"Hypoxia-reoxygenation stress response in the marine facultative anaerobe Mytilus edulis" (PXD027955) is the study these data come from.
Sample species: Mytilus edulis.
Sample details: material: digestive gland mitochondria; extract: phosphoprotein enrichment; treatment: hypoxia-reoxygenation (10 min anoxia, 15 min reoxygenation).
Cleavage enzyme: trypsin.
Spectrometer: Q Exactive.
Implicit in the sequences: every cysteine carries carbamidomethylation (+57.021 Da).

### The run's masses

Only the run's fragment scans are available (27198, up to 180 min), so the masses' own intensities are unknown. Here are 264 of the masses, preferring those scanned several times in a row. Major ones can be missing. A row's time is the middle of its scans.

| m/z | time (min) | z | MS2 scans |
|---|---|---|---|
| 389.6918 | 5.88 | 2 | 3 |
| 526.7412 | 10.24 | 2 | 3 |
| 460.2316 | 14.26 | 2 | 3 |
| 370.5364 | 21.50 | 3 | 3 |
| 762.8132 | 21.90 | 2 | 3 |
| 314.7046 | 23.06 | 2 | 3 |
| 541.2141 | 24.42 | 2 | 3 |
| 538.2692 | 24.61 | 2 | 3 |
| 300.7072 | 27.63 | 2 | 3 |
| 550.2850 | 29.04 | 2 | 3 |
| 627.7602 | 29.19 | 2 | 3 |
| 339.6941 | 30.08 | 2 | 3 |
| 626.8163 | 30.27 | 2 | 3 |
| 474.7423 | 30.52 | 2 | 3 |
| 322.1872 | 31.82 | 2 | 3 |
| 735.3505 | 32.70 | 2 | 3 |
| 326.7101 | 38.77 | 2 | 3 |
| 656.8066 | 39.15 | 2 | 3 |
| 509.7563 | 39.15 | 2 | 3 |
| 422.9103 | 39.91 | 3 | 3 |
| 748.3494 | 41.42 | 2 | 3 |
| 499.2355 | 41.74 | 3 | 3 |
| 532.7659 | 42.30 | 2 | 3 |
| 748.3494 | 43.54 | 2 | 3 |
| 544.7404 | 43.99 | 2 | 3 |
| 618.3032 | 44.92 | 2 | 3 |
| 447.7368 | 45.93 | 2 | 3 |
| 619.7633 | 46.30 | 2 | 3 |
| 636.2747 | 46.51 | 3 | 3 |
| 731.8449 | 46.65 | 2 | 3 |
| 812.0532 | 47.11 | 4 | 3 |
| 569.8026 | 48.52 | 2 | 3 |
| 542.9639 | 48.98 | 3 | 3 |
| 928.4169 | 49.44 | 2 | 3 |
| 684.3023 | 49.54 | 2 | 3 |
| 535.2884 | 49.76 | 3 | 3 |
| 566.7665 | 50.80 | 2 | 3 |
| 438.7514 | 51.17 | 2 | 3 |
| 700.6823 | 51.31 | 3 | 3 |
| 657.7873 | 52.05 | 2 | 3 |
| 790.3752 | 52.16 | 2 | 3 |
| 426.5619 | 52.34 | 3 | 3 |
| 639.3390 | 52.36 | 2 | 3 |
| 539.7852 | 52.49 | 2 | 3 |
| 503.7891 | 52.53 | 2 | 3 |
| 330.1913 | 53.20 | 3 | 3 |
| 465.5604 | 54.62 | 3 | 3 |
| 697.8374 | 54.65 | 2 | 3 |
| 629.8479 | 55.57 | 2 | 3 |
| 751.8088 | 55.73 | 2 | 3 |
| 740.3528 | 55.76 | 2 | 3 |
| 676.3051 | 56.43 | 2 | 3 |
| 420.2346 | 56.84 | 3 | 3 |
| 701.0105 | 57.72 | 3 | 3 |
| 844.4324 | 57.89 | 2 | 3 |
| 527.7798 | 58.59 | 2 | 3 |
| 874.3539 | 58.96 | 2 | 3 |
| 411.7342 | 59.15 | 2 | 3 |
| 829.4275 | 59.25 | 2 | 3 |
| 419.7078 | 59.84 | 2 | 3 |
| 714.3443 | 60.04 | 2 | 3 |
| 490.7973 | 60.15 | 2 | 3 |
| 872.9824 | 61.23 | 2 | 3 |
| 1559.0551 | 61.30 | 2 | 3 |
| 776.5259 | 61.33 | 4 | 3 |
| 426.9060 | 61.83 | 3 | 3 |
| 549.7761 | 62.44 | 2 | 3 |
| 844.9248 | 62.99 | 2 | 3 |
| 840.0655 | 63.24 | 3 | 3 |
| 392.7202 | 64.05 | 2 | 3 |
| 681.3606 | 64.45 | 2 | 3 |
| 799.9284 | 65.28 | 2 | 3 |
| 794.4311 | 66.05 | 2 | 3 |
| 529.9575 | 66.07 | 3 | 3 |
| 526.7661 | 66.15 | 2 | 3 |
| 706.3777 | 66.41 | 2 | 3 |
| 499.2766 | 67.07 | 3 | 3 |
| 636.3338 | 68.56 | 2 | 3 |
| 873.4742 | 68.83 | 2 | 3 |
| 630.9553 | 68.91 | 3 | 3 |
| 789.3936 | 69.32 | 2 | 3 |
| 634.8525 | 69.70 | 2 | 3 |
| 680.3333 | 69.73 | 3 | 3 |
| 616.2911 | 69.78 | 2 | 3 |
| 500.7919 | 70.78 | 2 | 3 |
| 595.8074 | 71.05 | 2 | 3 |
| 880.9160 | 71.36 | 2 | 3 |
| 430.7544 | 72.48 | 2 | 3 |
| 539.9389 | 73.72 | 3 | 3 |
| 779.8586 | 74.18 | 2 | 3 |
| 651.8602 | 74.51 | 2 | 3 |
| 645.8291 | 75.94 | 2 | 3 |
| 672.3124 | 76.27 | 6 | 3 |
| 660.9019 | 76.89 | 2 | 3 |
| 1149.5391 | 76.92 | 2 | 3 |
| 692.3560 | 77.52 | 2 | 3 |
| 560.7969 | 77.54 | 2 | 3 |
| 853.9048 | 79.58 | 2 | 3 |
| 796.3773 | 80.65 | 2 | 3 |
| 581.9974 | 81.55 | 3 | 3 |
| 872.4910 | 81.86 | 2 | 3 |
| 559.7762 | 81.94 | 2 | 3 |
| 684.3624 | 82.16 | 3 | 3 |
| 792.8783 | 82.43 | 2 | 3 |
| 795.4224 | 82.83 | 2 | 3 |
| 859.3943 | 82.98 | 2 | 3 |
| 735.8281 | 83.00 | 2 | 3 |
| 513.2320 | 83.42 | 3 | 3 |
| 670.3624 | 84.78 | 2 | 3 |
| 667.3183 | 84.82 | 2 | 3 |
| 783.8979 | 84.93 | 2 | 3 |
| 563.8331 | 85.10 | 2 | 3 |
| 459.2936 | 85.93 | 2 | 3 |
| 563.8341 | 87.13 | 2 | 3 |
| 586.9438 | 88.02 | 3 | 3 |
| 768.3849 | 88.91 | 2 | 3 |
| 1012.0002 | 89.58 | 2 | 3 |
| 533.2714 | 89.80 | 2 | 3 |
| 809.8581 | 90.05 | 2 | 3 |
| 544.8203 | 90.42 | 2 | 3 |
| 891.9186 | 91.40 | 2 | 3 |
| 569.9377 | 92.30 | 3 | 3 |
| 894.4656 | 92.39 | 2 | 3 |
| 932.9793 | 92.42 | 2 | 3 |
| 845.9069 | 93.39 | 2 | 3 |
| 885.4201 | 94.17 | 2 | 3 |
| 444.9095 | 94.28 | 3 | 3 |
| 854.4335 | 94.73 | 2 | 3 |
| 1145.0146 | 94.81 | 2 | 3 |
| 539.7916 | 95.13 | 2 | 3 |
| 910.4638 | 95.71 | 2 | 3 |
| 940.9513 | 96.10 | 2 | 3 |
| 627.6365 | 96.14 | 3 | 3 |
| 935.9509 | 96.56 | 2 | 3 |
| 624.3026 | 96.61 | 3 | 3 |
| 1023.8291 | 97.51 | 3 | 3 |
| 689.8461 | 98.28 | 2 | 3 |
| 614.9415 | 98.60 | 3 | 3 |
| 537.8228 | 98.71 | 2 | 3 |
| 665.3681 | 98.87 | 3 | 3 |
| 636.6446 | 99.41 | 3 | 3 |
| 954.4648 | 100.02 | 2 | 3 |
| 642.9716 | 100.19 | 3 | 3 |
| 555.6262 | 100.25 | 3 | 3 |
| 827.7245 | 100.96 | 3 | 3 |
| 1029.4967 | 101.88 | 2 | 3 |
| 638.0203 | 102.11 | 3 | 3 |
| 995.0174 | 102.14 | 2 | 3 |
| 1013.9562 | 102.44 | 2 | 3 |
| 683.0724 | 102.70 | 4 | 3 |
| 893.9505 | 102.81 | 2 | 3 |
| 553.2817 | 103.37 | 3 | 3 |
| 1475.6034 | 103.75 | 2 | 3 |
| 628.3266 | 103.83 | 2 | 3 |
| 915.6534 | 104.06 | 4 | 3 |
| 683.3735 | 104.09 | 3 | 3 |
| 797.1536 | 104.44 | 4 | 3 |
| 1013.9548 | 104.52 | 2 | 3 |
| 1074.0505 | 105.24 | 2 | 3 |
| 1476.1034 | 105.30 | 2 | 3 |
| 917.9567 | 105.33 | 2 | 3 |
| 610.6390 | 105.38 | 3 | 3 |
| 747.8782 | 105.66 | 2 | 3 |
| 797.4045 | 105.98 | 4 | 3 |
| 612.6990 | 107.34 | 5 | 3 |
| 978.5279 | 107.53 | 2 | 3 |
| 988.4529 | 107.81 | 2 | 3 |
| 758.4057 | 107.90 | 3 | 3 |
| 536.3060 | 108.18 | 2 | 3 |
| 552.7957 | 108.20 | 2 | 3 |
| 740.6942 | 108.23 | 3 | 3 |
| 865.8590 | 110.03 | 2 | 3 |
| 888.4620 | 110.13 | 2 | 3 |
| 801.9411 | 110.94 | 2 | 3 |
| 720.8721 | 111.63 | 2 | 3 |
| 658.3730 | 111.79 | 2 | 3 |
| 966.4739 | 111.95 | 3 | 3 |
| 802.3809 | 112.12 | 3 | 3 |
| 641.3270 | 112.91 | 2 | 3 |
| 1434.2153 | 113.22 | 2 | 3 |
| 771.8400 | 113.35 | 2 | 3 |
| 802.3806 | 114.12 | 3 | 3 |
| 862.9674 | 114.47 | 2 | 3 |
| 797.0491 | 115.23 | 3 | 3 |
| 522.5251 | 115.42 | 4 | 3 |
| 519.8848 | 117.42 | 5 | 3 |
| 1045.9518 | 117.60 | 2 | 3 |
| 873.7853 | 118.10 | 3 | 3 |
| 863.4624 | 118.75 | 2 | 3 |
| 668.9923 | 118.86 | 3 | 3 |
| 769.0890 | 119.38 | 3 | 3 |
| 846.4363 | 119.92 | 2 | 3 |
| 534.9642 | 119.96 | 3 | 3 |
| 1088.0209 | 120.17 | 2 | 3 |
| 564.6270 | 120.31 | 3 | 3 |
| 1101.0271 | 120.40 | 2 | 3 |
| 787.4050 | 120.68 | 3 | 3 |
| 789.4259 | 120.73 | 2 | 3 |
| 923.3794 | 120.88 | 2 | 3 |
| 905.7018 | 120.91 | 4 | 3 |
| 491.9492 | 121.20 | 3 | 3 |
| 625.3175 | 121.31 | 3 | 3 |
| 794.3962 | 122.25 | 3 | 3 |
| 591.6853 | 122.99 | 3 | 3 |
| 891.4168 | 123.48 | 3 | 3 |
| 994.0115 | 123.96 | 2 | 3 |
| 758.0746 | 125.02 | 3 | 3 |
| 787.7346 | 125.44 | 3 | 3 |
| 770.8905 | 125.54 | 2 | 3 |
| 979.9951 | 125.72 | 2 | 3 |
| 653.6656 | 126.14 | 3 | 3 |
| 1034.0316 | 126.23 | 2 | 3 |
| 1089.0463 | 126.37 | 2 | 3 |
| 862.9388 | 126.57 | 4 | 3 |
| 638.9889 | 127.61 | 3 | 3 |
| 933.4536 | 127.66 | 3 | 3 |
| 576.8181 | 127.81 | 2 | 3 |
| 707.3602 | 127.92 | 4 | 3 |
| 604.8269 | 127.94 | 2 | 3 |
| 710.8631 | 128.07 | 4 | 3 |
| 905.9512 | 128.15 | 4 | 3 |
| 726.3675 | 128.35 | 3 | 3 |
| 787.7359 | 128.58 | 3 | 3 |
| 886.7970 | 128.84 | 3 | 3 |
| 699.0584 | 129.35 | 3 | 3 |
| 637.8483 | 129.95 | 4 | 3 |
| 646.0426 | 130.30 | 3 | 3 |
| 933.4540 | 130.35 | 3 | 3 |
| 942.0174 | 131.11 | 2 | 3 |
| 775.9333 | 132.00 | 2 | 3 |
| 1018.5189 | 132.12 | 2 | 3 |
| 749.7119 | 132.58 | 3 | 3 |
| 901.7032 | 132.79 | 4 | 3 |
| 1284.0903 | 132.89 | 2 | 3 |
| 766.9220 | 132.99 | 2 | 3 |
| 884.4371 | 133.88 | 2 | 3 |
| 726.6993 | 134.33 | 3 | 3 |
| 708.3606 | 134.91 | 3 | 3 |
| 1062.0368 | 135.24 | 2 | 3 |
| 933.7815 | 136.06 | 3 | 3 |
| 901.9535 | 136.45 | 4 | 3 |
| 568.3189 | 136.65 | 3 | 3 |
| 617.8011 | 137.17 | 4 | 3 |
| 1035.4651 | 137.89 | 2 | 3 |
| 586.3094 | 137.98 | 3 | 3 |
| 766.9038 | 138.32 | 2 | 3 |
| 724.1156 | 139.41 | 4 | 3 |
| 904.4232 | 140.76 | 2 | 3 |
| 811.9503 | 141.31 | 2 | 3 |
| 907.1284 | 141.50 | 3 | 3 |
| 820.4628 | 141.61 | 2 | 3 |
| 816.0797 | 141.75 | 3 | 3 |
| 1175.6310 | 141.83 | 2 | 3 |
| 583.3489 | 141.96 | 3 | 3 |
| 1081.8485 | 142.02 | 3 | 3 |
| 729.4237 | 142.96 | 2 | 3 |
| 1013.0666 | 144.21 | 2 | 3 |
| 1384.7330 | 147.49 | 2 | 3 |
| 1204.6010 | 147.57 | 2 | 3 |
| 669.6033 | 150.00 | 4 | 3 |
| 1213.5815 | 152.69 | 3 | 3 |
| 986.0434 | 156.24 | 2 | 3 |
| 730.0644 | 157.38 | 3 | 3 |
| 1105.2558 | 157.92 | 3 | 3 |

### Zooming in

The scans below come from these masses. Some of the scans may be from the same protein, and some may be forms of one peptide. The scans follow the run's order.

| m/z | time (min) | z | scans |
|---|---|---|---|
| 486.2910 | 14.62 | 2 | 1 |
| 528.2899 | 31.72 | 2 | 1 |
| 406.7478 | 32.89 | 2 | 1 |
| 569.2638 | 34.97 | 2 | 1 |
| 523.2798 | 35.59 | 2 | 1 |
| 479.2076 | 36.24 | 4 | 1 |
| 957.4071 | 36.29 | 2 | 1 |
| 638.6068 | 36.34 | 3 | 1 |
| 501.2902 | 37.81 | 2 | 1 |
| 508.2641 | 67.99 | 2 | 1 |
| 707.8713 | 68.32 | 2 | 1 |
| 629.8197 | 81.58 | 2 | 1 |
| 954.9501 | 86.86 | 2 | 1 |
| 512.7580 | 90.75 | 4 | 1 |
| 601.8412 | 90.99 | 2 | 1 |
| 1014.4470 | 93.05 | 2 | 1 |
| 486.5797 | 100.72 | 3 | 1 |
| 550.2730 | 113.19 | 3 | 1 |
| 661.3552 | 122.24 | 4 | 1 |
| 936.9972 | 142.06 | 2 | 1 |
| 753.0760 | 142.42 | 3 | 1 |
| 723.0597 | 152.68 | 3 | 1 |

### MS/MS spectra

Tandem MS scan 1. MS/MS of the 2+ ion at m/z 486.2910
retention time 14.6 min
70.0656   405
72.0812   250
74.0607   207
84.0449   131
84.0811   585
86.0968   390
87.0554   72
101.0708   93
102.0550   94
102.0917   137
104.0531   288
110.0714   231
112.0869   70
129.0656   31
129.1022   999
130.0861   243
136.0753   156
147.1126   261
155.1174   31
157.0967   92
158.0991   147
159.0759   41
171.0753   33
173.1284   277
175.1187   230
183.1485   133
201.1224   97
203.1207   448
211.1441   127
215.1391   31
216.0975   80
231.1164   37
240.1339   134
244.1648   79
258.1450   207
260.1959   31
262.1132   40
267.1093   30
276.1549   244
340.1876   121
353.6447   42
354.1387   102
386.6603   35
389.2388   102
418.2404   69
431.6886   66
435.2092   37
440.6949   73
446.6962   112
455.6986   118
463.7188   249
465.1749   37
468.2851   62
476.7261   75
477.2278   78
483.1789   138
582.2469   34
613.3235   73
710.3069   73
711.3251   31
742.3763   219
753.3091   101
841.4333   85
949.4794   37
Assigned peaks: none made
ID: unknown

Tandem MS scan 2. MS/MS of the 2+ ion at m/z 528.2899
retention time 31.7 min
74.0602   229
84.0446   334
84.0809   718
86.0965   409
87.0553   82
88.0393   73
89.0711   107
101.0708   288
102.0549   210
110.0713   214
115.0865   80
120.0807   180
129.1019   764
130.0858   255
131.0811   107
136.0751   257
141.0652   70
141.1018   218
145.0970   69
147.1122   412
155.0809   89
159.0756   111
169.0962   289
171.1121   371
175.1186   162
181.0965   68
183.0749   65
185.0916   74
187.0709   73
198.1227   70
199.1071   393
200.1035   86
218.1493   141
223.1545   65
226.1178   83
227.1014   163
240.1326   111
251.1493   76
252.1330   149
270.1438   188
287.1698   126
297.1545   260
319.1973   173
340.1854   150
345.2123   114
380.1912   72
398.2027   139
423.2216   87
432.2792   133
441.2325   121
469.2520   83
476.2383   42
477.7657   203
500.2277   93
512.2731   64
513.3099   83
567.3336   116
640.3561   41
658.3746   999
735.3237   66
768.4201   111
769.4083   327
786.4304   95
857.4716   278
Assigned peaks: 147.1122 y1 +K; 218.1493 y2 +A; 319.1973 y3 +T; 432.2792 y4 +L; 658.3746 y6 +PE; 786.4304 y7 +Q; 857.4716 y8 +A; 477.7657 y9++ +P; 199.1071 b2 +TP; 270.1438 b3 +A; 398.2027 b4 +Q; 129.1019 y1-H2O; 130.0858 y1-NH3; 768.4201 y7-H2O; 769.4083 y7-NH3; 469.2520 y9-NH3++; 181.0965 b2-H2O; 252.1330 b3-H2O; 380.1912 b4-H2O; 74.0602 a1; 171.1121 a2; 141.1018 PA-CO internal; 169.0962 PA internal; 198.1227 QP-CO internal; 200.1035 AQ internal; 226.1178 QP internal; 227.1014 PE internal; 297.1545 PAQ internal; 340.1854 PEL internal; 441.2325 PELT internal; 512.2731 PELTA internal; 84.0446 immonium E-H2O; 84.0809 immonium K-NH3; 86.0965 immonium L/I; 101.0708 immonium Q; 102.0549 immonium E
ID: TPAQPELTAK, very high
Protein: Alkylglycerone-phosphate synthase (MEDL_44639, A0A8S3TNK3)

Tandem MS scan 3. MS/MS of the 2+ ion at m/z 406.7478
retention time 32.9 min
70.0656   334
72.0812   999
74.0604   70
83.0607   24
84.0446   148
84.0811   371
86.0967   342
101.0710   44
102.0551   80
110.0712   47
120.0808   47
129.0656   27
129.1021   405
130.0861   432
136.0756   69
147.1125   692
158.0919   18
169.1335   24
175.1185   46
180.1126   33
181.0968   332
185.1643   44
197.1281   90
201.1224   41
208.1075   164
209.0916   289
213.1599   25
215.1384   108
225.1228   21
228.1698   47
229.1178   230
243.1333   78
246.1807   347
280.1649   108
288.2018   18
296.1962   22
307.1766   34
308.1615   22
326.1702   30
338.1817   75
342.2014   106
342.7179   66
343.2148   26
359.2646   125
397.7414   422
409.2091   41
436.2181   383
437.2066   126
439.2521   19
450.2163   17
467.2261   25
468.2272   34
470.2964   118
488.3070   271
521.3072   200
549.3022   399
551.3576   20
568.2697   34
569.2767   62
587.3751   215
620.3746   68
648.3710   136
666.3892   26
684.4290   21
Assigned peaks: 147.1125 y1 +K; 246.1807 y2 +V; 359.2646 y3 +I; 488.3070 y4 +E; 587.3751 y5 +V; 684.4290 y6 +P; 342.7179 y6++; 129.1021 y1-H2O; 130.0861 y1-NH3; 228.1698 y2-H2O; 470.2964 y4-H2O; 208.1075 b2-H2O; 209.0916 b2-NH3; 307.1766 b3-H2O; 308.1615 b3-NH3; 436.2181 b4-H2O; 437.2066 b4-NH3; 549.3022 b5-H2O; 648.3710 b6-H2O; 101.0710 a1; 397.7414 precursor-H2O++; 169.1335 PV-CO internal; 185.1643 IV-CO internal; 197.1281 PV internal; 201.1224 VE-CO internal; 213.1599 IV internal; 215.1384 EI-CO internal; 225.1228 EI-H2O internal; 229.1178 VE internal; 243.1333 EI internal; 326.1702 PVE internal; 342.2014 VEI internal; 439.2521 PVEI internal; 70.0656 immonium P; 72.0812 immonium V; 84.0446 immonium E-H2O; 84.0811 immonium K-NH3; 86.0967 immonium L/I; 102.0551 immonium E
ID: QPVEIVK, very high
Protein: Uncharacterized protein (MEDL_41114, A0A8S3T3F1)

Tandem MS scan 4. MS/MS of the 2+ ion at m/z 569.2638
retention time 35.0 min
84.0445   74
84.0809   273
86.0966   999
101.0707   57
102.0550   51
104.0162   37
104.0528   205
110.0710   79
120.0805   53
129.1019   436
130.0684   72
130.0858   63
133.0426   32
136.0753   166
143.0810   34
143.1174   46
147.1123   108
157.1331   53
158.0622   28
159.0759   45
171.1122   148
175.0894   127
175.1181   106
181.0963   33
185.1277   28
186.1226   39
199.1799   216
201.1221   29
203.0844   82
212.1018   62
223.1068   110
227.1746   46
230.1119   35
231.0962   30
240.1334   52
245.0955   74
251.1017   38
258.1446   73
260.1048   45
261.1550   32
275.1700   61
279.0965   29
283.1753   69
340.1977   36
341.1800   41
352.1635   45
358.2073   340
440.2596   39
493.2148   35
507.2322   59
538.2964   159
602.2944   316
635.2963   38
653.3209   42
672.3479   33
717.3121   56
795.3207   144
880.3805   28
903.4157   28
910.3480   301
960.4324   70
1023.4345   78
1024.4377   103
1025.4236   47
Assigned peaks: 147.1123 y1 +K; 261.1550 y2 +N; 358.2073 y3 +P; 602.2944 y5 +PM[Oxidation]; 880.3805 y7 +YD; 1024.4377 y9 +GS; 171.1122 b2 +LG; 258.1446 b3 +S; 129.1019 y1-H2O; 130.0858 y1-NH3; 340.1977 y3-H2O; 341.1800 y3-NH3; 538.2964 y5-CH4SO; 653.3209 y6-CH4SO; 903.4157 y8-CH4SO; 960.4324 y9-CH4SO; 240.1334 b3-H2O; 143.1174 a2; 212.1018 PN internal; 223.1068 SY-CO internal; 245.0955 PM[Oxidation] internal; 251.1017 SY internal; 279.0965 YD internal; 84.0809 immonium K-NH3; 86.0966 immonium L/I; 104.0528 immonium M; 136.0753 immonium Y
ID: LGSYDPM[Oxidation]PNK, very high
Protein: Small ribosomal subunit protein bS16m (MEDL_42595, A0A8S3TDY9)

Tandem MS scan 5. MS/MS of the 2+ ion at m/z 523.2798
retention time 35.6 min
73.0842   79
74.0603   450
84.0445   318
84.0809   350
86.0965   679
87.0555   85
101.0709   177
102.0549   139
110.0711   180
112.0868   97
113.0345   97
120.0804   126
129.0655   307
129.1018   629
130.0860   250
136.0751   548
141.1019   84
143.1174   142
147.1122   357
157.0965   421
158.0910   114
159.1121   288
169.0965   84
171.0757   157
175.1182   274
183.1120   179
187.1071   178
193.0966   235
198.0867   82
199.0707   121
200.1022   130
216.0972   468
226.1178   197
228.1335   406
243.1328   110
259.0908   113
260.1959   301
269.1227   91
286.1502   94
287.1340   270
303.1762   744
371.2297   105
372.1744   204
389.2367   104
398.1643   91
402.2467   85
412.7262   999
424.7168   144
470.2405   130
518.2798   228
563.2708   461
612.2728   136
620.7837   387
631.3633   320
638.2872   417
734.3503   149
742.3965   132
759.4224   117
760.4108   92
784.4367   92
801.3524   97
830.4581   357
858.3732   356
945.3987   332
Assigned peaks: 147.1122 y1 +K; 260.1959 y2 +I; 389.2367 y3 +E; 518.2798 y4 +E; 631.3633 y5 +I; 759.4224 y6 +Q; 830.4581 y7 +A; 216.0972 b2 +TN; 287.1340 b3 +A; 129.1018 y1-H2O; 130.0860 y1-NH3; 371.2297 y3-H2O; 742.3965 y6-NH3; 198.0867 b2-H2O; 199.0707 b2-NH3; 269.1227 b3-H2O; 398.1643 b4-NH3; 74.0603 a1; 372.1744 IEE internal; 84.0445 immonium E-H2O; 84.0809 immonium K-NH3; 86.0965 immonium L/I; 87.0555 immonium N; 101.0709 immonium Q; 102.0549 immonium E
ID: TNAQIEEIK, very high
Protein: Annexin (MEDL_9599, A0A8S3QGC9)

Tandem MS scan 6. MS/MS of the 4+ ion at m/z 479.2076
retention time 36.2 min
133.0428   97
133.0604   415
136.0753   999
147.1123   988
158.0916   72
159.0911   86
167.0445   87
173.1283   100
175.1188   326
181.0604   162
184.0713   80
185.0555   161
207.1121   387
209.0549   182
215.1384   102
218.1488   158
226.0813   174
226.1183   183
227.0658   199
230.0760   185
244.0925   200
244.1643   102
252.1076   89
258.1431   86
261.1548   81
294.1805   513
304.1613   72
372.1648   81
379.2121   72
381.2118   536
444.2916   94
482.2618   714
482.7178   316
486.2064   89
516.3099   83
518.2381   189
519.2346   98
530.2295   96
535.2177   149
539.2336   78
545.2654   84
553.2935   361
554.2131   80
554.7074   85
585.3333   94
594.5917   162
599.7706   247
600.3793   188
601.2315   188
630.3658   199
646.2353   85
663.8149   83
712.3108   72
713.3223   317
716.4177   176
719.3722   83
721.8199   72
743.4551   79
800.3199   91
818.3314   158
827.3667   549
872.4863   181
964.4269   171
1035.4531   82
Assigned peaks: 147.1123 y1 +K; 294.1805 y2 +F; 381.2118 y3 +S; 482.2618 y4 +T; 553.2935 y5 +A; 713.3223 y6 +C; 827.3667 y7 +N; 964.4269 y8 +H; 482.7178 y8++; 1035.4531 y9 +A; 518.2381 y9++; 599.7706 y10++ +Y; 663.8149 y11++ +K; 519.2346 y13+++ +ND; 244.0925 b2 +DQ; 226.0813 b2-H2O; 227.0658 b2-NH3; 535.2177 b9-H2O++; 230.0760 DN internal; 252.1076 HN internal; 372.1648 YAH internal; 486.2064 YAHN internal; 133.0428 immonium C(cam); 136.0753 immonium Y
ID: DQDNDKYAHNCATSFK, very high
Protein: Fibrinogen C-terminal domain-containing protein (MEDL_52895, A0A8S3UEG2)

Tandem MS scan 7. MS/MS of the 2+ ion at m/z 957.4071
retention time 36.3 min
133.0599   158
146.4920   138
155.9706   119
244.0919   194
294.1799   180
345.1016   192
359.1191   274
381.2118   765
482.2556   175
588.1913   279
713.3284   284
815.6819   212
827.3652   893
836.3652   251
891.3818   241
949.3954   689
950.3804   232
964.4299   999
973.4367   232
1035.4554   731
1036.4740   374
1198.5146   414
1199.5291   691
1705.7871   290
Same neutral mass as scan 6, at another charge and at about the same time. Recurring here: scan 6's b2, y2, y3, y4, y6, y7, y8 and y9.
Assigned peaks: 294.1799 y2 +FK; 381.2118 y3 +S; 482.2556 y4 +T; 713.3284 y6 +CA; 827.3652 y7 +N; 964.4299 y8 +H; 1035.4554 y9 +A; 1198.5146 y10 +Y; 244.0919 b2 +DQ; 359.1191 b3 +D; 588.1913 b5 +ND; 950.3804 b8 +KYA; 891.3818 y15-NH3++; 345.1016 DND internal
ID: DQDNDKYAHNCATSFK, very high
Protein: Fibrinogen C-terminal domain-containing protein (MEDL_52895, A0A8S3UEG2)

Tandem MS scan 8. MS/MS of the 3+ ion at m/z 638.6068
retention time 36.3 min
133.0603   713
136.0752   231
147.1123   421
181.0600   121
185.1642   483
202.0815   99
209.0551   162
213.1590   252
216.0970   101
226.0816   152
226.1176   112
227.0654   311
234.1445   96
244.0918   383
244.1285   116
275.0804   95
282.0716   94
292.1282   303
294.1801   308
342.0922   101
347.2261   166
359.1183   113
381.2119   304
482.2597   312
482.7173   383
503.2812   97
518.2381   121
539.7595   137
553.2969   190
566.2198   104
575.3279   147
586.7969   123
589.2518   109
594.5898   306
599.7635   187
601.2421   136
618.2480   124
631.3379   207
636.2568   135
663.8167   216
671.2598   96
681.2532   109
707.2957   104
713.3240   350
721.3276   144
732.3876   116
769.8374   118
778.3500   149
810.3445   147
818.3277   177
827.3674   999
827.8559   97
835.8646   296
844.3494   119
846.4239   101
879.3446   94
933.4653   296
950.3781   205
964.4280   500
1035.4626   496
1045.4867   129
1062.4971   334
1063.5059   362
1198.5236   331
Same neutral mass as scan 7, in a different charge state and at about the same time. The peaks in common include scan 7's y2, y3, y4, y6, y7, y8, y9 and y10.
Assigned peaks: 147.1123 y1 +K; 294.1801 y2 +F; 381.2119 y3 +S; 482.2597 y4 +T; 553.2969 y5 +A; 713.3240 y6 +C; 827.3674 y7 +N; 964.4280 y8 +H; 482.7173 y8++; 1035.4626 y9 +A; 518.2381 y9++; 1198.5236 y10 +Y; 599.7635 y10++; 663.8167 y11++ +K; 721.3276 y12++ +D; 778.3500 y13++ +N; 835.8646 y14++ +D; 244.0918 b2 +DQ; 359.1183 b3 +D; 879.3446 b7; 950.3781 b8 +A; 601.2421 b10++ +HN; 681.2532 b11++ +C; 810.3445 y7-NH3; 769.8374 y13-NH3++; 226.0816 b2-H2O; 227.0654 b2-NH3; 342.0922 b3-NH3; 216.0970 a2; 244.1285 DK internal; 275.0804 NC internal; 136.0752 immonium Y
ID: DQDNDKYAHNCATSFK, very high
Protein: Fibrinogen C-terminal domain-containing protein (MEDL_52895, A0A8S3UEG2)

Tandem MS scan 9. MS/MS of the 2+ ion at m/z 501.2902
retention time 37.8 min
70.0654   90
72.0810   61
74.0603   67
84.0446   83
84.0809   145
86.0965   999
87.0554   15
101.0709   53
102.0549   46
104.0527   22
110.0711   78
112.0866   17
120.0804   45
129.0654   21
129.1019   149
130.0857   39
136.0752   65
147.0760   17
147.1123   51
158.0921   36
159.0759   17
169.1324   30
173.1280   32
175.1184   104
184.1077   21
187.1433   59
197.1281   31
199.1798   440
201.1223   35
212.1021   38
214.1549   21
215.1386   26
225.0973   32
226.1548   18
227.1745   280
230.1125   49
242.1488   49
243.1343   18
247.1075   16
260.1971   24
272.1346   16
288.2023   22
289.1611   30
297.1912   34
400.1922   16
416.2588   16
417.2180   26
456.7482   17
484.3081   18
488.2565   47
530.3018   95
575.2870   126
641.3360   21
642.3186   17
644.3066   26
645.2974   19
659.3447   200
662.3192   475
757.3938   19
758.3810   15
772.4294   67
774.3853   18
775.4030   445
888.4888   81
Assigned peaks: 175.1184 y1 +R; 289.1611 y3 +GG; 417.2180 y4 +Q; 488.2565 y5 +A; 575.2870 y6 +S; 662.3192 y7 +S; 775.4030 y8 +I; 888.4888 y9 +L; 227.1745 b2 +IL; 158.0921 y1-NH3; 272.1346 y3-NH3; 400.1922 y4-NH3; 644.3066 y7-H2O; 645.2974 y7-NH3; 757.3938 y8-H2O; 758.3810 y8-NH3; 199.1798 a2; 159.0759 SA internal; 173.1280 IS-CO internal; 201.1223 IS internal; 84.0446 immonium Q-NH3; 86.0965 immonium L/I; 101.0709 immonium Q; 112.0866 immonium R-NH3
ID: ILISSAQGGR, very high
Protein: Annexin (MEDL_9599, A0A8S3QGC9)

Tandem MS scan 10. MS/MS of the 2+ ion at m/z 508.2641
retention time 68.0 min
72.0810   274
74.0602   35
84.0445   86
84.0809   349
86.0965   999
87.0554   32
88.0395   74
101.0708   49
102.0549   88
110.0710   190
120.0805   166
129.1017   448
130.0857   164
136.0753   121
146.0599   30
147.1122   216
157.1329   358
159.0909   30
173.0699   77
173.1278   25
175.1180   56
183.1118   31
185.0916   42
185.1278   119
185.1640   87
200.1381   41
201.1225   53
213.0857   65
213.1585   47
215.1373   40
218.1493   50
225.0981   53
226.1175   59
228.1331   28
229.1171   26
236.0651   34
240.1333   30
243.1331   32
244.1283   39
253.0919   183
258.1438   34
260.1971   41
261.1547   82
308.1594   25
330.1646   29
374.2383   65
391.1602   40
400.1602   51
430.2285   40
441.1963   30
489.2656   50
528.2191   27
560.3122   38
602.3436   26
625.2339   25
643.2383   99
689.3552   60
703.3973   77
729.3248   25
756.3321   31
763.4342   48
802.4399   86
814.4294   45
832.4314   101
Assigned peaks: 147.1122 y1 +K; 260.1971 y2 +L; 763.4342 y6; 253.0919 b2 +DH; 400.1602 b3 +F; 528.2191 b4 +Q; 643.2383 b5 +D; 756.3321 b6 +I; 129.1017 y1-H2O; 130.0857 y1-NH3; 625.2339 b5-H2O; 88.0395 a1; 225.0981 a2; 391.1602 FQD internal; 84.0445 immonium Q-NH3; 84.0809 immonium K-NH3; 86.0965 immonium L/I; 101.0708 immonium Q; 110.0710 immonium H; 120.0805 immonium F
ID: DHFQDILK, very high
Protein: KDM8 (MEDL_11189, A0A8S3QSZ6)

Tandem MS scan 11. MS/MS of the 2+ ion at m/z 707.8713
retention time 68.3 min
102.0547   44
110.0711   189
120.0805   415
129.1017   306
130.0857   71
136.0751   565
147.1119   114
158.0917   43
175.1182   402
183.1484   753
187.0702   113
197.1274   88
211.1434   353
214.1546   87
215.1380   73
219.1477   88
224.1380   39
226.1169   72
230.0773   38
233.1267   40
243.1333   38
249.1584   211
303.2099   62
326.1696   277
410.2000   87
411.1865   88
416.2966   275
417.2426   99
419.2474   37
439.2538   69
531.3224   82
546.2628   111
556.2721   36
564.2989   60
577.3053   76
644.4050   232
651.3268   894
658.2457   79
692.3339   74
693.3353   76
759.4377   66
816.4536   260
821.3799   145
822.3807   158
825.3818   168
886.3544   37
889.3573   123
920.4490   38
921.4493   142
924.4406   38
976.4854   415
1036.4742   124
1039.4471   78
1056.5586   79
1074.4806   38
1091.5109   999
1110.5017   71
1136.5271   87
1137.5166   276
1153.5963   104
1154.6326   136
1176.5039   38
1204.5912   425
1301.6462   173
Assigned peaks: 175.1182 y1 +R; 303.2099 y2 +K; 416.2966 y3 +I; 531.3224 y4 +D; 644.4050 y5 +I; 759.4377 y6 +D; 816.4536 y7 +G; 976.4854 y8 +C; 1091.5109 y9 +D; 546.2628 y9++; 1204.5912 y10 +I; 1301.6462 y11 +P; 651.3268 y11++; 211.1434 b2 +IP; 439.2538 b4 +ID; 158.0917 y1-NH3; 1074.4806 y9-NH3; 183.1484 a2; 326.1696 PID internal; 658.2457 PIDCGD internal
ID: IPIDCGDIDIKR, very high
Protein: Fibrinogen C-terminal domain-containing protein (MEDL_52895, A0A8S3UEG2)

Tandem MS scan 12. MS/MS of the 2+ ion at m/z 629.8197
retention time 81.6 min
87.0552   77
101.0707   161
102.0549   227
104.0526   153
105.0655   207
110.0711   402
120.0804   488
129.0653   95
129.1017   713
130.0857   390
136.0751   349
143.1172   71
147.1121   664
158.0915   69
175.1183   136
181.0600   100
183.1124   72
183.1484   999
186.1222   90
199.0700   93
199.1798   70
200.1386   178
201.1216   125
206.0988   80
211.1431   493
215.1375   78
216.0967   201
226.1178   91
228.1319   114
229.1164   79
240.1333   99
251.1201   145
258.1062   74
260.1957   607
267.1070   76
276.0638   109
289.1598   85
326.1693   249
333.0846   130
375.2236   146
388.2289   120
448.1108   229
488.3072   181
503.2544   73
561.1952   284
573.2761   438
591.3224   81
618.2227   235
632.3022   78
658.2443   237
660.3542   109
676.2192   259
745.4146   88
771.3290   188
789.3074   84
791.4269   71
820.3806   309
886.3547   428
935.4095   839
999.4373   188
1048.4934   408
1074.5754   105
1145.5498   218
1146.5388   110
Compared with scan 11, the neutral mass is about 156.10 Da lighter. Shared peaks include scan 11's b2. Moved by the same mass: that scan's y2 to 147.1121 (y1 here), y3 to 260.1957 (y2 here), y4 to 375.2236 (y3 here), y5 to 488.3072 (y4 here), y7 to 660.3542 (y6 here).
Assigned peaks: 147.1121 y1 +K; 260.1957 y2 +I; 375.2236 y3 +D; 488.3072 y4 +I; 660.3542 y6 +GD; 820.3806 y7 +C; 935.4095 y8 +D; 1048.4934 y9 +I; 1145.5498 y10 +P; 573.2761 y10++; 211.1431 b2 +IP; 771.3290 b7; 999.4373 b9 +ID; 129.1017 y1-H2O; 130.0857 y1-NH3; 183.1484 a2; 201.1216 ID-CO internal; 229.1164 ID internal; 276.0638 DC internal; 326.1693 PID internal; 333.0846 DCG internal; 448.1108 DCGD internal; 658.2443 PIDCGD internal
ID: IPIDCGDIDIK, very high
Protein: Fibrinogen C-terminal domain-containing protein (MEDL_52895, A0A8S3UEG2)

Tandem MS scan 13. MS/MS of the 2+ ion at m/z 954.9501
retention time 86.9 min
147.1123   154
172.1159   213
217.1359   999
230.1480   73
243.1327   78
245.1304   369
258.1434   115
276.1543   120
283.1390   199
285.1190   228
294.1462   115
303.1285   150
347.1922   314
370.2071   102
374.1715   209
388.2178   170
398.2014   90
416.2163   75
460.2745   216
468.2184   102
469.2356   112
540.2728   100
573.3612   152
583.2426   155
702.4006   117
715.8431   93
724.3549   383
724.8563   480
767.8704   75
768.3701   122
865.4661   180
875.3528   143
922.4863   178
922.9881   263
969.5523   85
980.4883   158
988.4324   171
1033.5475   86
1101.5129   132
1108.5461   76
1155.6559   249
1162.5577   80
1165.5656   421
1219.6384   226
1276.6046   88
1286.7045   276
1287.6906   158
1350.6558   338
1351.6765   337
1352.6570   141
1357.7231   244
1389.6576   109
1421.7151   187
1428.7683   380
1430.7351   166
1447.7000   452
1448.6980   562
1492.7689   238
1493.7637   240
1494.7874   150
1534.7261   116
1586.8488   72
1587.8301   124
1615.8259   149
Assigned peaks: 147.1123 y1 +K; 276.1543 y2 +E; 347.1922 y3 +A; 460.2745 y4 +L; 573.3612 y5 +L; 702.4006 y6 +E; 865.4661 y7 +Y; 980.4883 y8 +D; 1108.5461 y9 +Q; 1165.5656 y10 +G; 1350.6558 y12 +GQ; 1447.7000 y13 +P; 724.3549 y13++; 1534.7261 y14 +S; 767.8704 y14++; 245.1304 b2 +MI; 374.1715 b3 +E; 258.1434 y2-H2O; 1276.6046 y11-NH3; 715.8431 y13-NH3++; 217.1359 a2; 243.1327 IE internal; 283.1390 PGQ internal; 468.2184 PGQGQ internal; 583.2426 PGQGQD internal; 724.8563 y13++ 13C; 768.3701 y14++ 13C; 1448.6980 y13 13C
ID: MIESPGQGQDYELLAEK at M+1, very high
Protein: asparagine--tRNA ligase (MEDL_65889, A0A8S3VAZ9)

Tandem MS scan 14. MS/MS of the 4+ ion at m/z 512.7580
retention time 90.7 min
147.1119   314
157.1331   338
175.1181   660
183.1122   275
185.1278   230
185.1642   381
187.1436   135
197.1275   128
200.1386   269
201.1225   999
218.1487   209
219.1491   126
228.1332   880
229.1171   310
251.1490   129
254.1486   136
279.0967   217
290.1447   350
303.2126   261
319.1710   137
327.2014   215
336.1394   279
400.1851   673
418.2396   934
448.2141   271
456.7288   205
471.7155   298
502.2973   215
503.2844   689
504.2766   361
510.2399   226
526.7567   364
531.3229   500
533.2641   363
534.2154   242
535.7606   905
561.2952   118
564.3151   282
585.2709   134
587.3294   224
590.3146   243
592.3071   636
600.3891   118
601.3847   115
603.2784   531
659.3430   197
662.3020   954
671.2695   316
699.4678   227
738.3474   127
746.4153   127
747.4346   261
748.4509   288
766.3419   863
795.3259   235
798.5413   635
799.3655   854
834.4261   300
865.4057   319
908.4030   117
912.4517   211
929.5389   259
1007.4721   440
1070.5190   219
Assigned peaks: 147.1119 y1 +K; 303.2126 y2 +R; 418.2396 y3 +D; 533.2641 y4 +D; 662.3020 y5 +E; 799.3655 y6 +H; 400.1851 y6++; 912.4517 y7 +L; 456.7288 y7++; 1070.5190 y9 +GT; 535.7606 y9++; 592.3071 y10++ +I; 229.1171 b2 +DL; 603.2784 b5 +MKD; 766.3419 b6 +Y; 865.4057 b7 +V; 448.2141 y7-NH3++; 526.7567 y9-H2O++; 585.2709 b5-H2O; 201.1225 a2; 738.3474 a6; 251.1490 LH internal; 279.0967 DY internal
ID: DLMKDYVIGTLHEDDRK, very high
Protein: Cytochrome b5 (MEDL_26105, A0A8S3RSD8)

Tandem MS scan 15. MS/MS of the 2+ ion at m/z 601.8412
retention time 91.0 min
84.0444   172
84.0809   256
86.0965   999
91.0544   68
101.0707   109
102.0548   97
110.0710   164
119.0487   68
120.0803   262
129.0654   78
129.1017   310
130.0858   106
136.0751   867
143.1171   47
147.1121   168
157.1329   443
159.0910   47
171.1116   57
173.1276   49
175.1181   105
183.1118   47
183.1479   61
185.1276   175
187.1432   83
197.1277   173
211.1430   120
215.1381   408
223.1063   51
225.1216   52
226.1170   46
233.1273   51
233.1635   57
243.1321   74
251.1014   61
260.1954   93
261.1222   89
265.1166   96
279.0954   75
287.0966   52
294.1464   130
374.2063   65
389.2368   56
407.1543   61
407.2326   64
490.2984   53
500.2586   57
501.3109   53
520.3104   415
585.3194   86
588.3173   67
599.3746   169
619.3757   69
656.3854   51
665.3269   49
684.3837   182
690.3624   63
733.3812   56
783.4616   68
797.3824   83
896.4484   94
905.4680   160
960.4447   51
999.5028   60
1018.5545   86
Assigned peaks: 147.1121 y1 +K; 260.1954 y2 +L; 520.3104 y4 +PY; 619.3757 y5 +V; 905.4680 y8 +GND; 1018.5545 y9 +L; 185.1276 b2 +AI; 129.1017 y1-H2O; 130.0858 y1-NH3; 157.1329 a2; 143.1171 LG-CO internal; 171.1116 LG internal; 197.1277 VP internal; 233.1273 PY-CO internal; 261.1222 PY internal; 287.0966 GND internal; 374.2063 PYL internal; 84.0809 immonium K-NH3; 86.0965 immonium L/I; 136.0751 immonium Y
ID: AILGNDVPYLK, very high
Protein: KDM8 (MEDL_11189, A0A8S3QSZ6)

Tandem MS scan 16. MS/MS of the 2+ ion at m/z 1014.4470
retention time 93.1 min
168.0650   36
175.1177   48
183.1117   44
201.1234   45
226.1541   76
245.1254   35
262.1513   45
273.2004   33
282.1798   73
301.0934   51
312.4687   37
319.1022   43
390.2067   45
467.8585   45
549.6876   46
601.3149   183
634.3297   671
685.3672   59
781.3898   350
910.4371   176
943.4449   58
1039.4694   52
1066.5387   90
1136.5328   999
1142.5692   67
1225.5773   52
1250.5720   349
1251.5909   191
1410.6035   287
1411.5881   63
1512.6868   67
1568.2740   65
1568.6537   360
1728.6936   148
Assigned peaks: 175.1177 y1 +R; 262.1513 y2 +S; 390.2067 y3 +Q; 634.3297 y5 +PF; 781.3898 y6 +F; 910.4371 y7 +E; 1039.4694 y8 +E; 1136.5328 y9 +P; 1250.5720 y10 +N; 1410.6035 y11 +C; 1568.6537 y13 +GT; 1728.6936 y14 +C; 201.1234 b2 +IS; 245.1254 y2-NH3; 183.1117 b2-H2O; 282.1798 b3-H2O; 301.0934 CGT-H2O internal; 319.1022 CGT internal
ID: ISVCGTCNPEEFPFQSR, very high
Protein: asparagine--tRNA ligase (MEDL_65889, A0A8S3VAZ9)

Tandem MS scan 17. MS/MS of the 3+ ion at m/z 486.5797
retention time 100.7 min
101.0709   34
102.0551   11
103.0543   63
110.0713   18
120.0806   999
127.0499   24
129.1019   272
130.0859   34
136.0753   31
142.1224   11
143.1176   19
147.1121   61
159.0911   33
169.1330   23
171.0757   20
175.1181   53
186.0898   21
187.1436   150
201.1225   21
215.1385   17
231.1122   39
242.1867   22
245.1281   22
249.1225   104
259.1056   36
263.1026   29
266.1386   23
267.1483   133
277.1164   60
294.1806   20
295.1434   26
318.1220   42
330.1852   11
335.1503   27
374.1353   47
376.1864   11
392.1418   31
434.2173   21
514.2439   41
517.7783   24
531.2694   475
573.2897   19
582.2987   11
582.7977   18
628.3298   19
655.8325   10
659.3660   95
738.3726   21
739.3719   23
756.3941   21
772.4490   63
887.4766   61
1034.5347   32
Assigned peaks: 175.1181 y1 +R; 335.1503 y2 +C; 434.2173 y3 +V; 531.2694 y4 +P; 266.1386 y4++; 659.3660 y5 +K; 330.1852 y5++; 772.4490 y6 +L; 887.4766 y7 +D; 1034.5347 y8 +F; 517.7783 y8++; 582.2987 y9++ +E; 655.8325 y10++ +F; 295.1434 b2 +FF; 318.1220 y2-NH3; 514.2439 y4-NH3; 573.2897 y9-H2O++; 267.1483 a2; 242.1867 LK internal; 249.1225 FE-CO internal; 259.1056 FE-H2O internal; 263.1026 FD internal; 277.1164 FE internal; 374.1353 EFD-H2O internal; 376.1864 FDL internal; 392.1418 EFD internal; 102.0551 immonium E; 120.0806 immonium F
ID: FFEFDLKPVCR, very high
Protein: LIM domain-containing protein (MEDL_47921, A0A8S3TPM9)

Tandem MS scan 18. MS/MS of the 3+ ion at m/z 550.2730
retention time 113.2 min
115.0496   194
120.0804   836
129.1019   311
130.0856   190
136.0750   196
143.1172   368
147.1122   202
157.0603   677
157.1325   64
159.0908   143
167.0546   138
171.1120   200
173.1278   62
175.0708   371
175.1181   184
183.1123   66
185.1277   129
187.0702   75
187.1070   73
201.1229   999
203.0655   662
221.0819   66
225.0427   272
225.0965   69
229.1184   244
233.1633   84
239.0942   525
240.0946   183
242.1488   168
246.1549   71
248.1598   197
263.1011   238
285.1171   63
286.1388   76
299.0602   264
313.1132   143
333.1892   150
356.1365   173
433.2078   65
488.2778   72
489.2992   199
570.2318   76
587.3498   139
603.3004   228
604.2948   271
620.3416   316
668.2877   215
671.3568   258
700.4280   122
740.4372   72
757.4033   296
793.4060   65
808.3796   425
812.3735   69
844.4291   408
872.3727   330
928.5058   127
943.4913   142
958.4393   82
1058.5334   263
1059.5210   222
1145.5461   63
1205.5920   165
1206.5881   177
Assigned peaks: 147.1122 y1 +K; 248.1598 y2 +T; 489.2992 y4 +LQ; 620.3416 y5 +M; 757.4033 y6 +H; 844.4291 y7 +S; 943.4913 y8 +V; 1058.5334 y9 +D; 1205.5920 y10 +F; 603.3004 y10++; 203.0655 b2 +SD; 129.1019 y1-H2O; 130.0856 y1-NH3; 313.1132 b4-H2O; 175.0708 a2; 242.1488 AGL internal; 356.1365 SHM internal; 433.2078 GLFD internal; 120.0804 immonium F; 1206.5881 y10 13C
ID: SDAGLFDVSHMLQTK, very high
Protein: Aminomethyltransferase (MEDL_8693, A0A8S3QDV7)

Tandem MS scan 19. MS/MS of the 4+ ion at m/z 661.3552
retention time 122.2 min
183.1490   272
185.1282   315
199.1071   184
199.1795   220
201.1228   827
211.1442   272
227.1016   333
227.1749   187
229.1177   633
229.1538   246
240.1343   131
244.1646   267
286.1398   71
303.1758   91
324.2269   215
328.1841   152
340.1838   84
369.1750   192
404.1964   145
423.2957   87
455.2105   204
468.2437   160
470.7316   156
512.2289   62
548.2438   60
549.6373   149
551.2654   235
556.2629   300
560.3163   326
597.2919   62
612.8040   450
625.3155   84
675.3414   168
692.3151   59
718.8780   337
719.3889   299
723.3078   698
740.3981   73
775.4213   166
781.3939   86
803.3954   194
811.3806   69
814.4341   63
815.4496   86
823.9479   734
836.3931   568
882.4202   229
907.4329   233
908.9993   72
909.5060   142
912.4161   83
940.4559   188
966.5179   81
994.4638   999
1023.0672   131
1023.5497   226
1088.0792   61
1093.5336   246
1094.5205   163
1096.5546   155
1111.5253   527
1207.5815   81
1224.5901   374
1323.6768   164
Assigned peaks: 303.1758 y3 +GAR; 560.3163 y5 +KE; 675.3414 y6 +D; 803.3954 y7 +Q; 940.4559 y8 +H; 470.7316 y8++; 1111.5253 y10 +GN; 556.2629 y10++; 1224.5901 y11 +L; 612.8040 y11++; 1323.6768 y12 +V; 718.8780 y13++ +L; 775.4213 y14++ +L; 823.9479 y15++ +P; 549.6373 y15+++; 908.9993 y17++ +GL; 966.5179 y18++ +D; 1023.0672 y19++ +L; 185.1282 b2 +AL; 468.2437 b5 +ADP; 597.2919 b6 +E; 882.4202 b9 +LDG; 1207.5815 y11-NH3; 815.4496 y15-NH3++; 286.1398 LDG internal; 324.2269 LPL internal; 340.1838 PEL internal; 423.2957 PLLV internal; 455.2105 DPEL internal; 625.3155 PELDGL internal; 909.5060 y17++ 13C
ID: ALADPELDGLPLLVLGNHQDKEGAR at M+1, high
Protein: ADP-ribosylation factor-like protein 15 (MEDL_36921, A0A8S3SQF6)
Probably co-isolated: DLVSAIGDFCPK (2+), giving 229.1177 b2; 244.1646 y2; 328.1841 b3; 404.1964 y3; 551.2654 y4; 723.3078 y6; 836.3931 y7; 907.4329 y8; 994.4638 y9; 1093.5336 y10

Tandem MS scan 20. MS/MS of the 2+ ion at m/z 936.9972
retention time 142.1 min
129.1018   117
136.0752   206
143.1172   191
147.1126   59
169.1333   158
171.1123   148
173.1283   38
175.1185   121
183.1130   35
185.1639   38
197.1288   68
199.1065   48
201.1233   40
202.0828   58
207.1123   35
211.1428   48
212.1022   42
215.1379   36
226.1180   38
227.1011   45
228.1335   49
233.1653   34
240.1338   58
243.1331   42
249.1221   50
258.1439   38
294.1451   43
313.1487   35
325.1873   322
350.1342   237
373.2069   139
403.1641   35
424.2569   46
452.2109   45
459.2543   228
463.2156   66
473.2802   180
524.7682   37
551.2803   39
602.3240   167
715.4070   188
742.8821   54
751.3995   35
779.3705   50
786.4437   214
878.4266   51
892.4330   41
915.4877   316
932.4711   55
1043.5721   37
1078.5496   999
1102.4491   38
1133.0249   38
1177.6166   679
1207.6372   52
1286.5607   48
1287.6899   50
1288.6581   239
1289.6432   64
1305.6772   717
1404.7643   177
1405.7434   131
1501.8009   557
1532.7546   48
Assigned peaks: 175.1185 y1 +R; 473.2802 y4 +NLA; 602.3240 y5 +E; 715.4070 y6 +I; 786.4437 y7 +A; 915.4877 y8 +E; 1078.5496 y9 +Y; 1177.6166 y10 +V; 1305.6772 y11 +Q; 1501.8009 y13 +PV; 751.3995 y13++; 171.1123 b2 +GI; 258.1439 b3 +S; 1288.6581 y11-NH3; 742.8821 y13-NH3++; 240.1338 b3-H2O; 452.2109 b5-NH3; 551.2803 b6-NH3; 143.1172 a2; 169.1333 PV-CO internal; 173.1283 IS-CO internal; 183.1130 IS-H2O internal; 197.1288 PV internal; 201.1233 IS internal; 202.0828 SN internal; 212.1022 NP internal; 215.1379 IE-CO internal; 228.1335 VQ internal; 243.1331 IE internal; 325.1873 PVQ internal; 424.2569 PVQV internal; 463.2156 VYEA internal; 136.0752 immonium Y
ID: GISNPVQVYEAIENLAR, very high
Protein: Alkylglycerone-phosphate synthase (MEDL_44639, A0A8S3TNK3)

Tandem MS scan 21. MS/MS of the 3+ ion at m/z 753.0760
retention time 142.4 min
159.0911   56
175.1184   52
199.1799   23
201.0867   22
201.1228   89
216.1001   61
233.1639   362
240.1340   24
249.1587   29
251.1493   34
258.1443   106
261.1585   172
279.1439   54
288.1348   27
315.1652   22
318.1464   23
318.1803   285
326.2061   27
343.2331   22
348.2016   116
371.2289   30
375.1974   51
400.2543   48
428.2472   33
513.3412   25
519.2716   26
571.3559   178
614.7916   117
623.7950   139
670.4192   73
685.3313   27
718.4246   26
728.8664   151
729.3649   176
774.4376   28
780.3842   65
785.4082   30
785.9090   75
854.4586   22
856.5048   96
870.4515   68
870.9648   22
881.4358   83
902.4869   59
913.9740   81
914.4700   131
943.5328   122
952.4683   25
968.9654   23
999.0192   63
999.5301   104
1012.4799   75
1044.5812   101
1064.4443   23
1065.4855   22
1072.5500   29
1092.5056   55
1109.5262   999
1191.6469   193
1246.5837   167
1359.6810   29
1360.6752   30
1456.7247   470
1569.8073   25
Assigned peaks: 175.1184 y1 +R; 375.1974 y3 +AE; 780.3842 y6 +YIE; 881.4358 y7 +T; 1012.4799 y8 +M; 1109.5262 y9 +P; 1246.5837 y10 +H; 623.7950 y10++; 1359.6810 y11 +I; 1456.7247 y12 +P; 728.8664 y12++; 1569.8073 y13 +L; 785.4082 y13++; 870.4515 y15++ +GL; 913.9740 y16++ +S; 999.0192 y18++ +GL; 1072.5500 y19++ +F; 261.1585 b2 +LF; 318.1803 b3 +G; 1092.5056 y9-NH3; 614.7916 y10-H2O++; 233.1639 a2; 201.0867 EA internal; 240.1340 GLS-H2O internal; 251.1493 IH internal; 258.1443 GLS internal; 348.2016 PIH internal; 371.2289 LSGL internal; 729.3649 y12++ 13C; 914.4700 y16++ 13C; 1360.6752 y11 13C
ID: LFGLSGLLPIHPMTYIEAER, very high
Protein: Small ribosomal subunit protein bS16m (MEDL_42595, A0A8S3TDY9)
Probably co-isolated: SINPDEAVAYGAAVQAAILSGDK (3+), giving 201.1228 b2; 315.1652 b3; 519.2716 y5; 774.4376 y8; 902.4869 y9

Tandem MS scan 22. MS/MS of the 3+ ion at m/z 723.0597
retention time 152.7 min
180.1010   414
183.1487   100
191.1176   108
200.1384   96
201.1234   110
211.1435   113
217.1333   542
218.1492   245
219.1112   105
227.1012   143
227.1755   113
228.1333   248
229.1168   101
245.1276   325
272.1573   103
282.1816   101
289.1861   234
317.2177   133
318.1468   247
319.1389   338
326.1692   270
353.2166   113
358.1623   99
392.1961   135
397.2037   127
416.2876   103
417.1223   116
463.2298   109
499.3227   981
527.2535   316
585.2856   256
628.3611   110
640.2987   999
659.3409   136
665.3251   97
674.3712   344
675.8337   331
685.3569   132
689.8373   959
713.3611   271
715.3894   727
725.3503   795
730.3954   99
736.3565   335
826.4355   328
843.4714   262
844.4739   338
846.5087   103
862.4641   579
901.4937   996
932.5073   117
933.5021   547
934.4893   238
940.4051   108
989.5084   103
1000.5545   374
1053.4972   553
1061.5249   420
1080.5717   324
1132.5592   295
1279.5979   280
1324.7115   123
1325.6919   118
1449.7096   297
Assigned peaks: 218.1492 y2 +AK; 289.1861 y3 +A; 499.3227 y5 +PI; 628.3611 y6 +E; 715.3894 y7 +S; 862.4641 y8 +F; 933.5021 y9 +A; 1080.5717 y10 +F; 319.1389 b3 +NGF; 659.3409 b6 +LNL; 730.3954 b7 +A; 843.4714 b8 +L; 200.1384 y2-H2O; 201.1234 y2-NH3; 272.1573 y3-NH3; 713.3611 b7-NH3; 826.4355 b8-NH3; 282.1816 ALP internal; 353.2166 PIAA internal; 392.1961 PFF internal; 463.2298 PFFA internal
ID: NGFLNLALPFFAFSEPIAAK, very high
Protein: E1 ubiquitin-activating enzyme (MEDL_52832, A0A8S3U3H1)

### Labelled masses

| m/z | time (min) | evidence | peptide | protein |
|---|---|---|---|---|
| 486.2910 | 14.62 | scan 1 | not assigned | - |
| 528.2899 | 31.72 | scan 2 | TPAQPELTAK | Alkylglycerone-phosphate synthase (A0A8S3TNK3) |
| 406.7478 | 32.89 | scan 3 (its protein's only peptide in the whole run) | QPVEIVK | Uncharacterized protein (A0A8S3T3F1) (rests on one peptide) |
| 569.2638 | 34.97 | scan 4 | LGSYDPM[Oxidation]PNK | Small ribosomal subunit protein bS16m (A0A8S3TDY9) |
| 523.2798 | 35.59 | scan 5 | TNAQIEEIK | Annexin (A0A8S3QGC9) |
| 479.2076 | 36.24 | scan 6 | DQDNDKYAHNCATSFK | Fibrinogen C-terminal domain-containing protein (A0A8S3UEG2) |
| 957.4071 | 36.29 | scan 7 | DQDNDKYAHNCATSFK | Fibrinogen C-terminal domain-containing protein (A0A8S3UEG2) |
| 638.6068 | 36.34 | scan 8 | DQDNDKYAHNCATSFK | Fibrinogen C-terminal domain-containing protein (A0A8S3UEG2) |
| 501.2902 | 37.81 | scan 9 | ILISSAQGGR | Annexin (A0A8S3QGC9) |
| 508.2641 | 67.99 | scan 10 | DHFQDILK | KDM8 (A0A8S3QSZ6) |
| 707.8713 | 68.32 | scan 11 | IPIDCGDIDIKR | Fibrinogen C-terminal domain-containing protein (A0A8S3UEG2) |
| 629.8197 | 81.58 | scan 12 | IPIDCGDIDIK | Fibrinogen C-terminal domain-containing protein (A0A8S3UEG2) |
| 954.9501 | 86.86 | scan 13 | MIESPGQGQDYELLAEK at M+1 | asparagine--tRNA ligase (A0A8S3VAZ9) |
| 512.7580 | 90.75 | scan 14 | DLMKDYVIGTLHEDDRK | Cytochrome b5 (A0A8S3RSD8) |
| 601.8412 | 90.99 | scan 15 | AILGNDVPYLK | KDM8 (A0A8S3QSZ6) |
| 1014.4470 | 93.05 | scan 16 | ISVCGTCNPEEFPFQSR | asparagine--tRNA ligase (A0A8S3VAZ9) |
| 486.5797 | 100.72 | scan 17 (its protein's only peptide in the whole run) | FFEFDLKPVCR | LIM domain-containing protein (A0A8S3TPM9) (rests on one peptide) |
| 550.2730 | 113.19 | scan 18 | SDAGLFDVSHMLQTK | Aminomethyltransferase (A0A8S3QDV7) |
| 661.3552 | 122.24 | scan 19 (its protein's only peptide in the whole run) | ALADPELDGLPLLVLGNHQDKEGAR at M+1 | ADP-ribosylation factor-like protein 15 (A0A8S3SQF6) (rests on one peptide) |
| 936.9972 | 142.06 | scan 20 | GISNPVQVYEAIENLAR | Alkylglycerone-phosphate synthase (A0A8S3TNK3) |
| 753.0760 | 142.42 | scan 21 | LFGLSGLLPIHPMTYIEAER | Small ribosomal subunit protein bS16m (A0A8S3TDY9) |
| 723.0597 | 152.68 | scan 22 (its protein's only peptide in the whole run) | NGFLNLALPFFAFSEPIAAK | E1 ubiquitin-activating enzyme (A0A8S3U3H1) (rests on one peptide) |

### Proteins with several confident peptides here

- Scans 2 and 20: 2 peptides of Alkylglycerone-phosphate synthase (MEDL_44639, A0A8S3TNK3). These scans cover residues 104-113 and 547-563 of its 626 residues.
- Scans 4 and 21: 2 peptides of Small ribosomal subunit protein bS16m (MEDL_42595, A0A8S3TDY9). These scans cover residues 91-100 and 130-149 of its 908 residues.
- Scans 5 and 9: 2 peptides of Annexin (MEDL_9599, A0A8S3QGC9). These scans cover residues 314-322 and 354-363 of its 554 residues.
- Scans 6, 7, 8, 11 and 12: 3 peptides of Fibrinogen C-terminal domain-containing protein (MEDL_52895, A0A8S3UEG2). These scans cover residues 34-45 and 180-195 of its 247 residues.
- Scans 10 and 15: 2 peptides of KDM8 (MEDL_11189, A0A8S3QSZ6). These scans cover residues 529-536 and 549-559 of its 629 residues.
- Scans 13 and 16: 2 peptides of asparagine--tRNA ligase (MEDL_65889, A0A8S3VAZ9). These scans cover residues 97-130 of its 403 residues.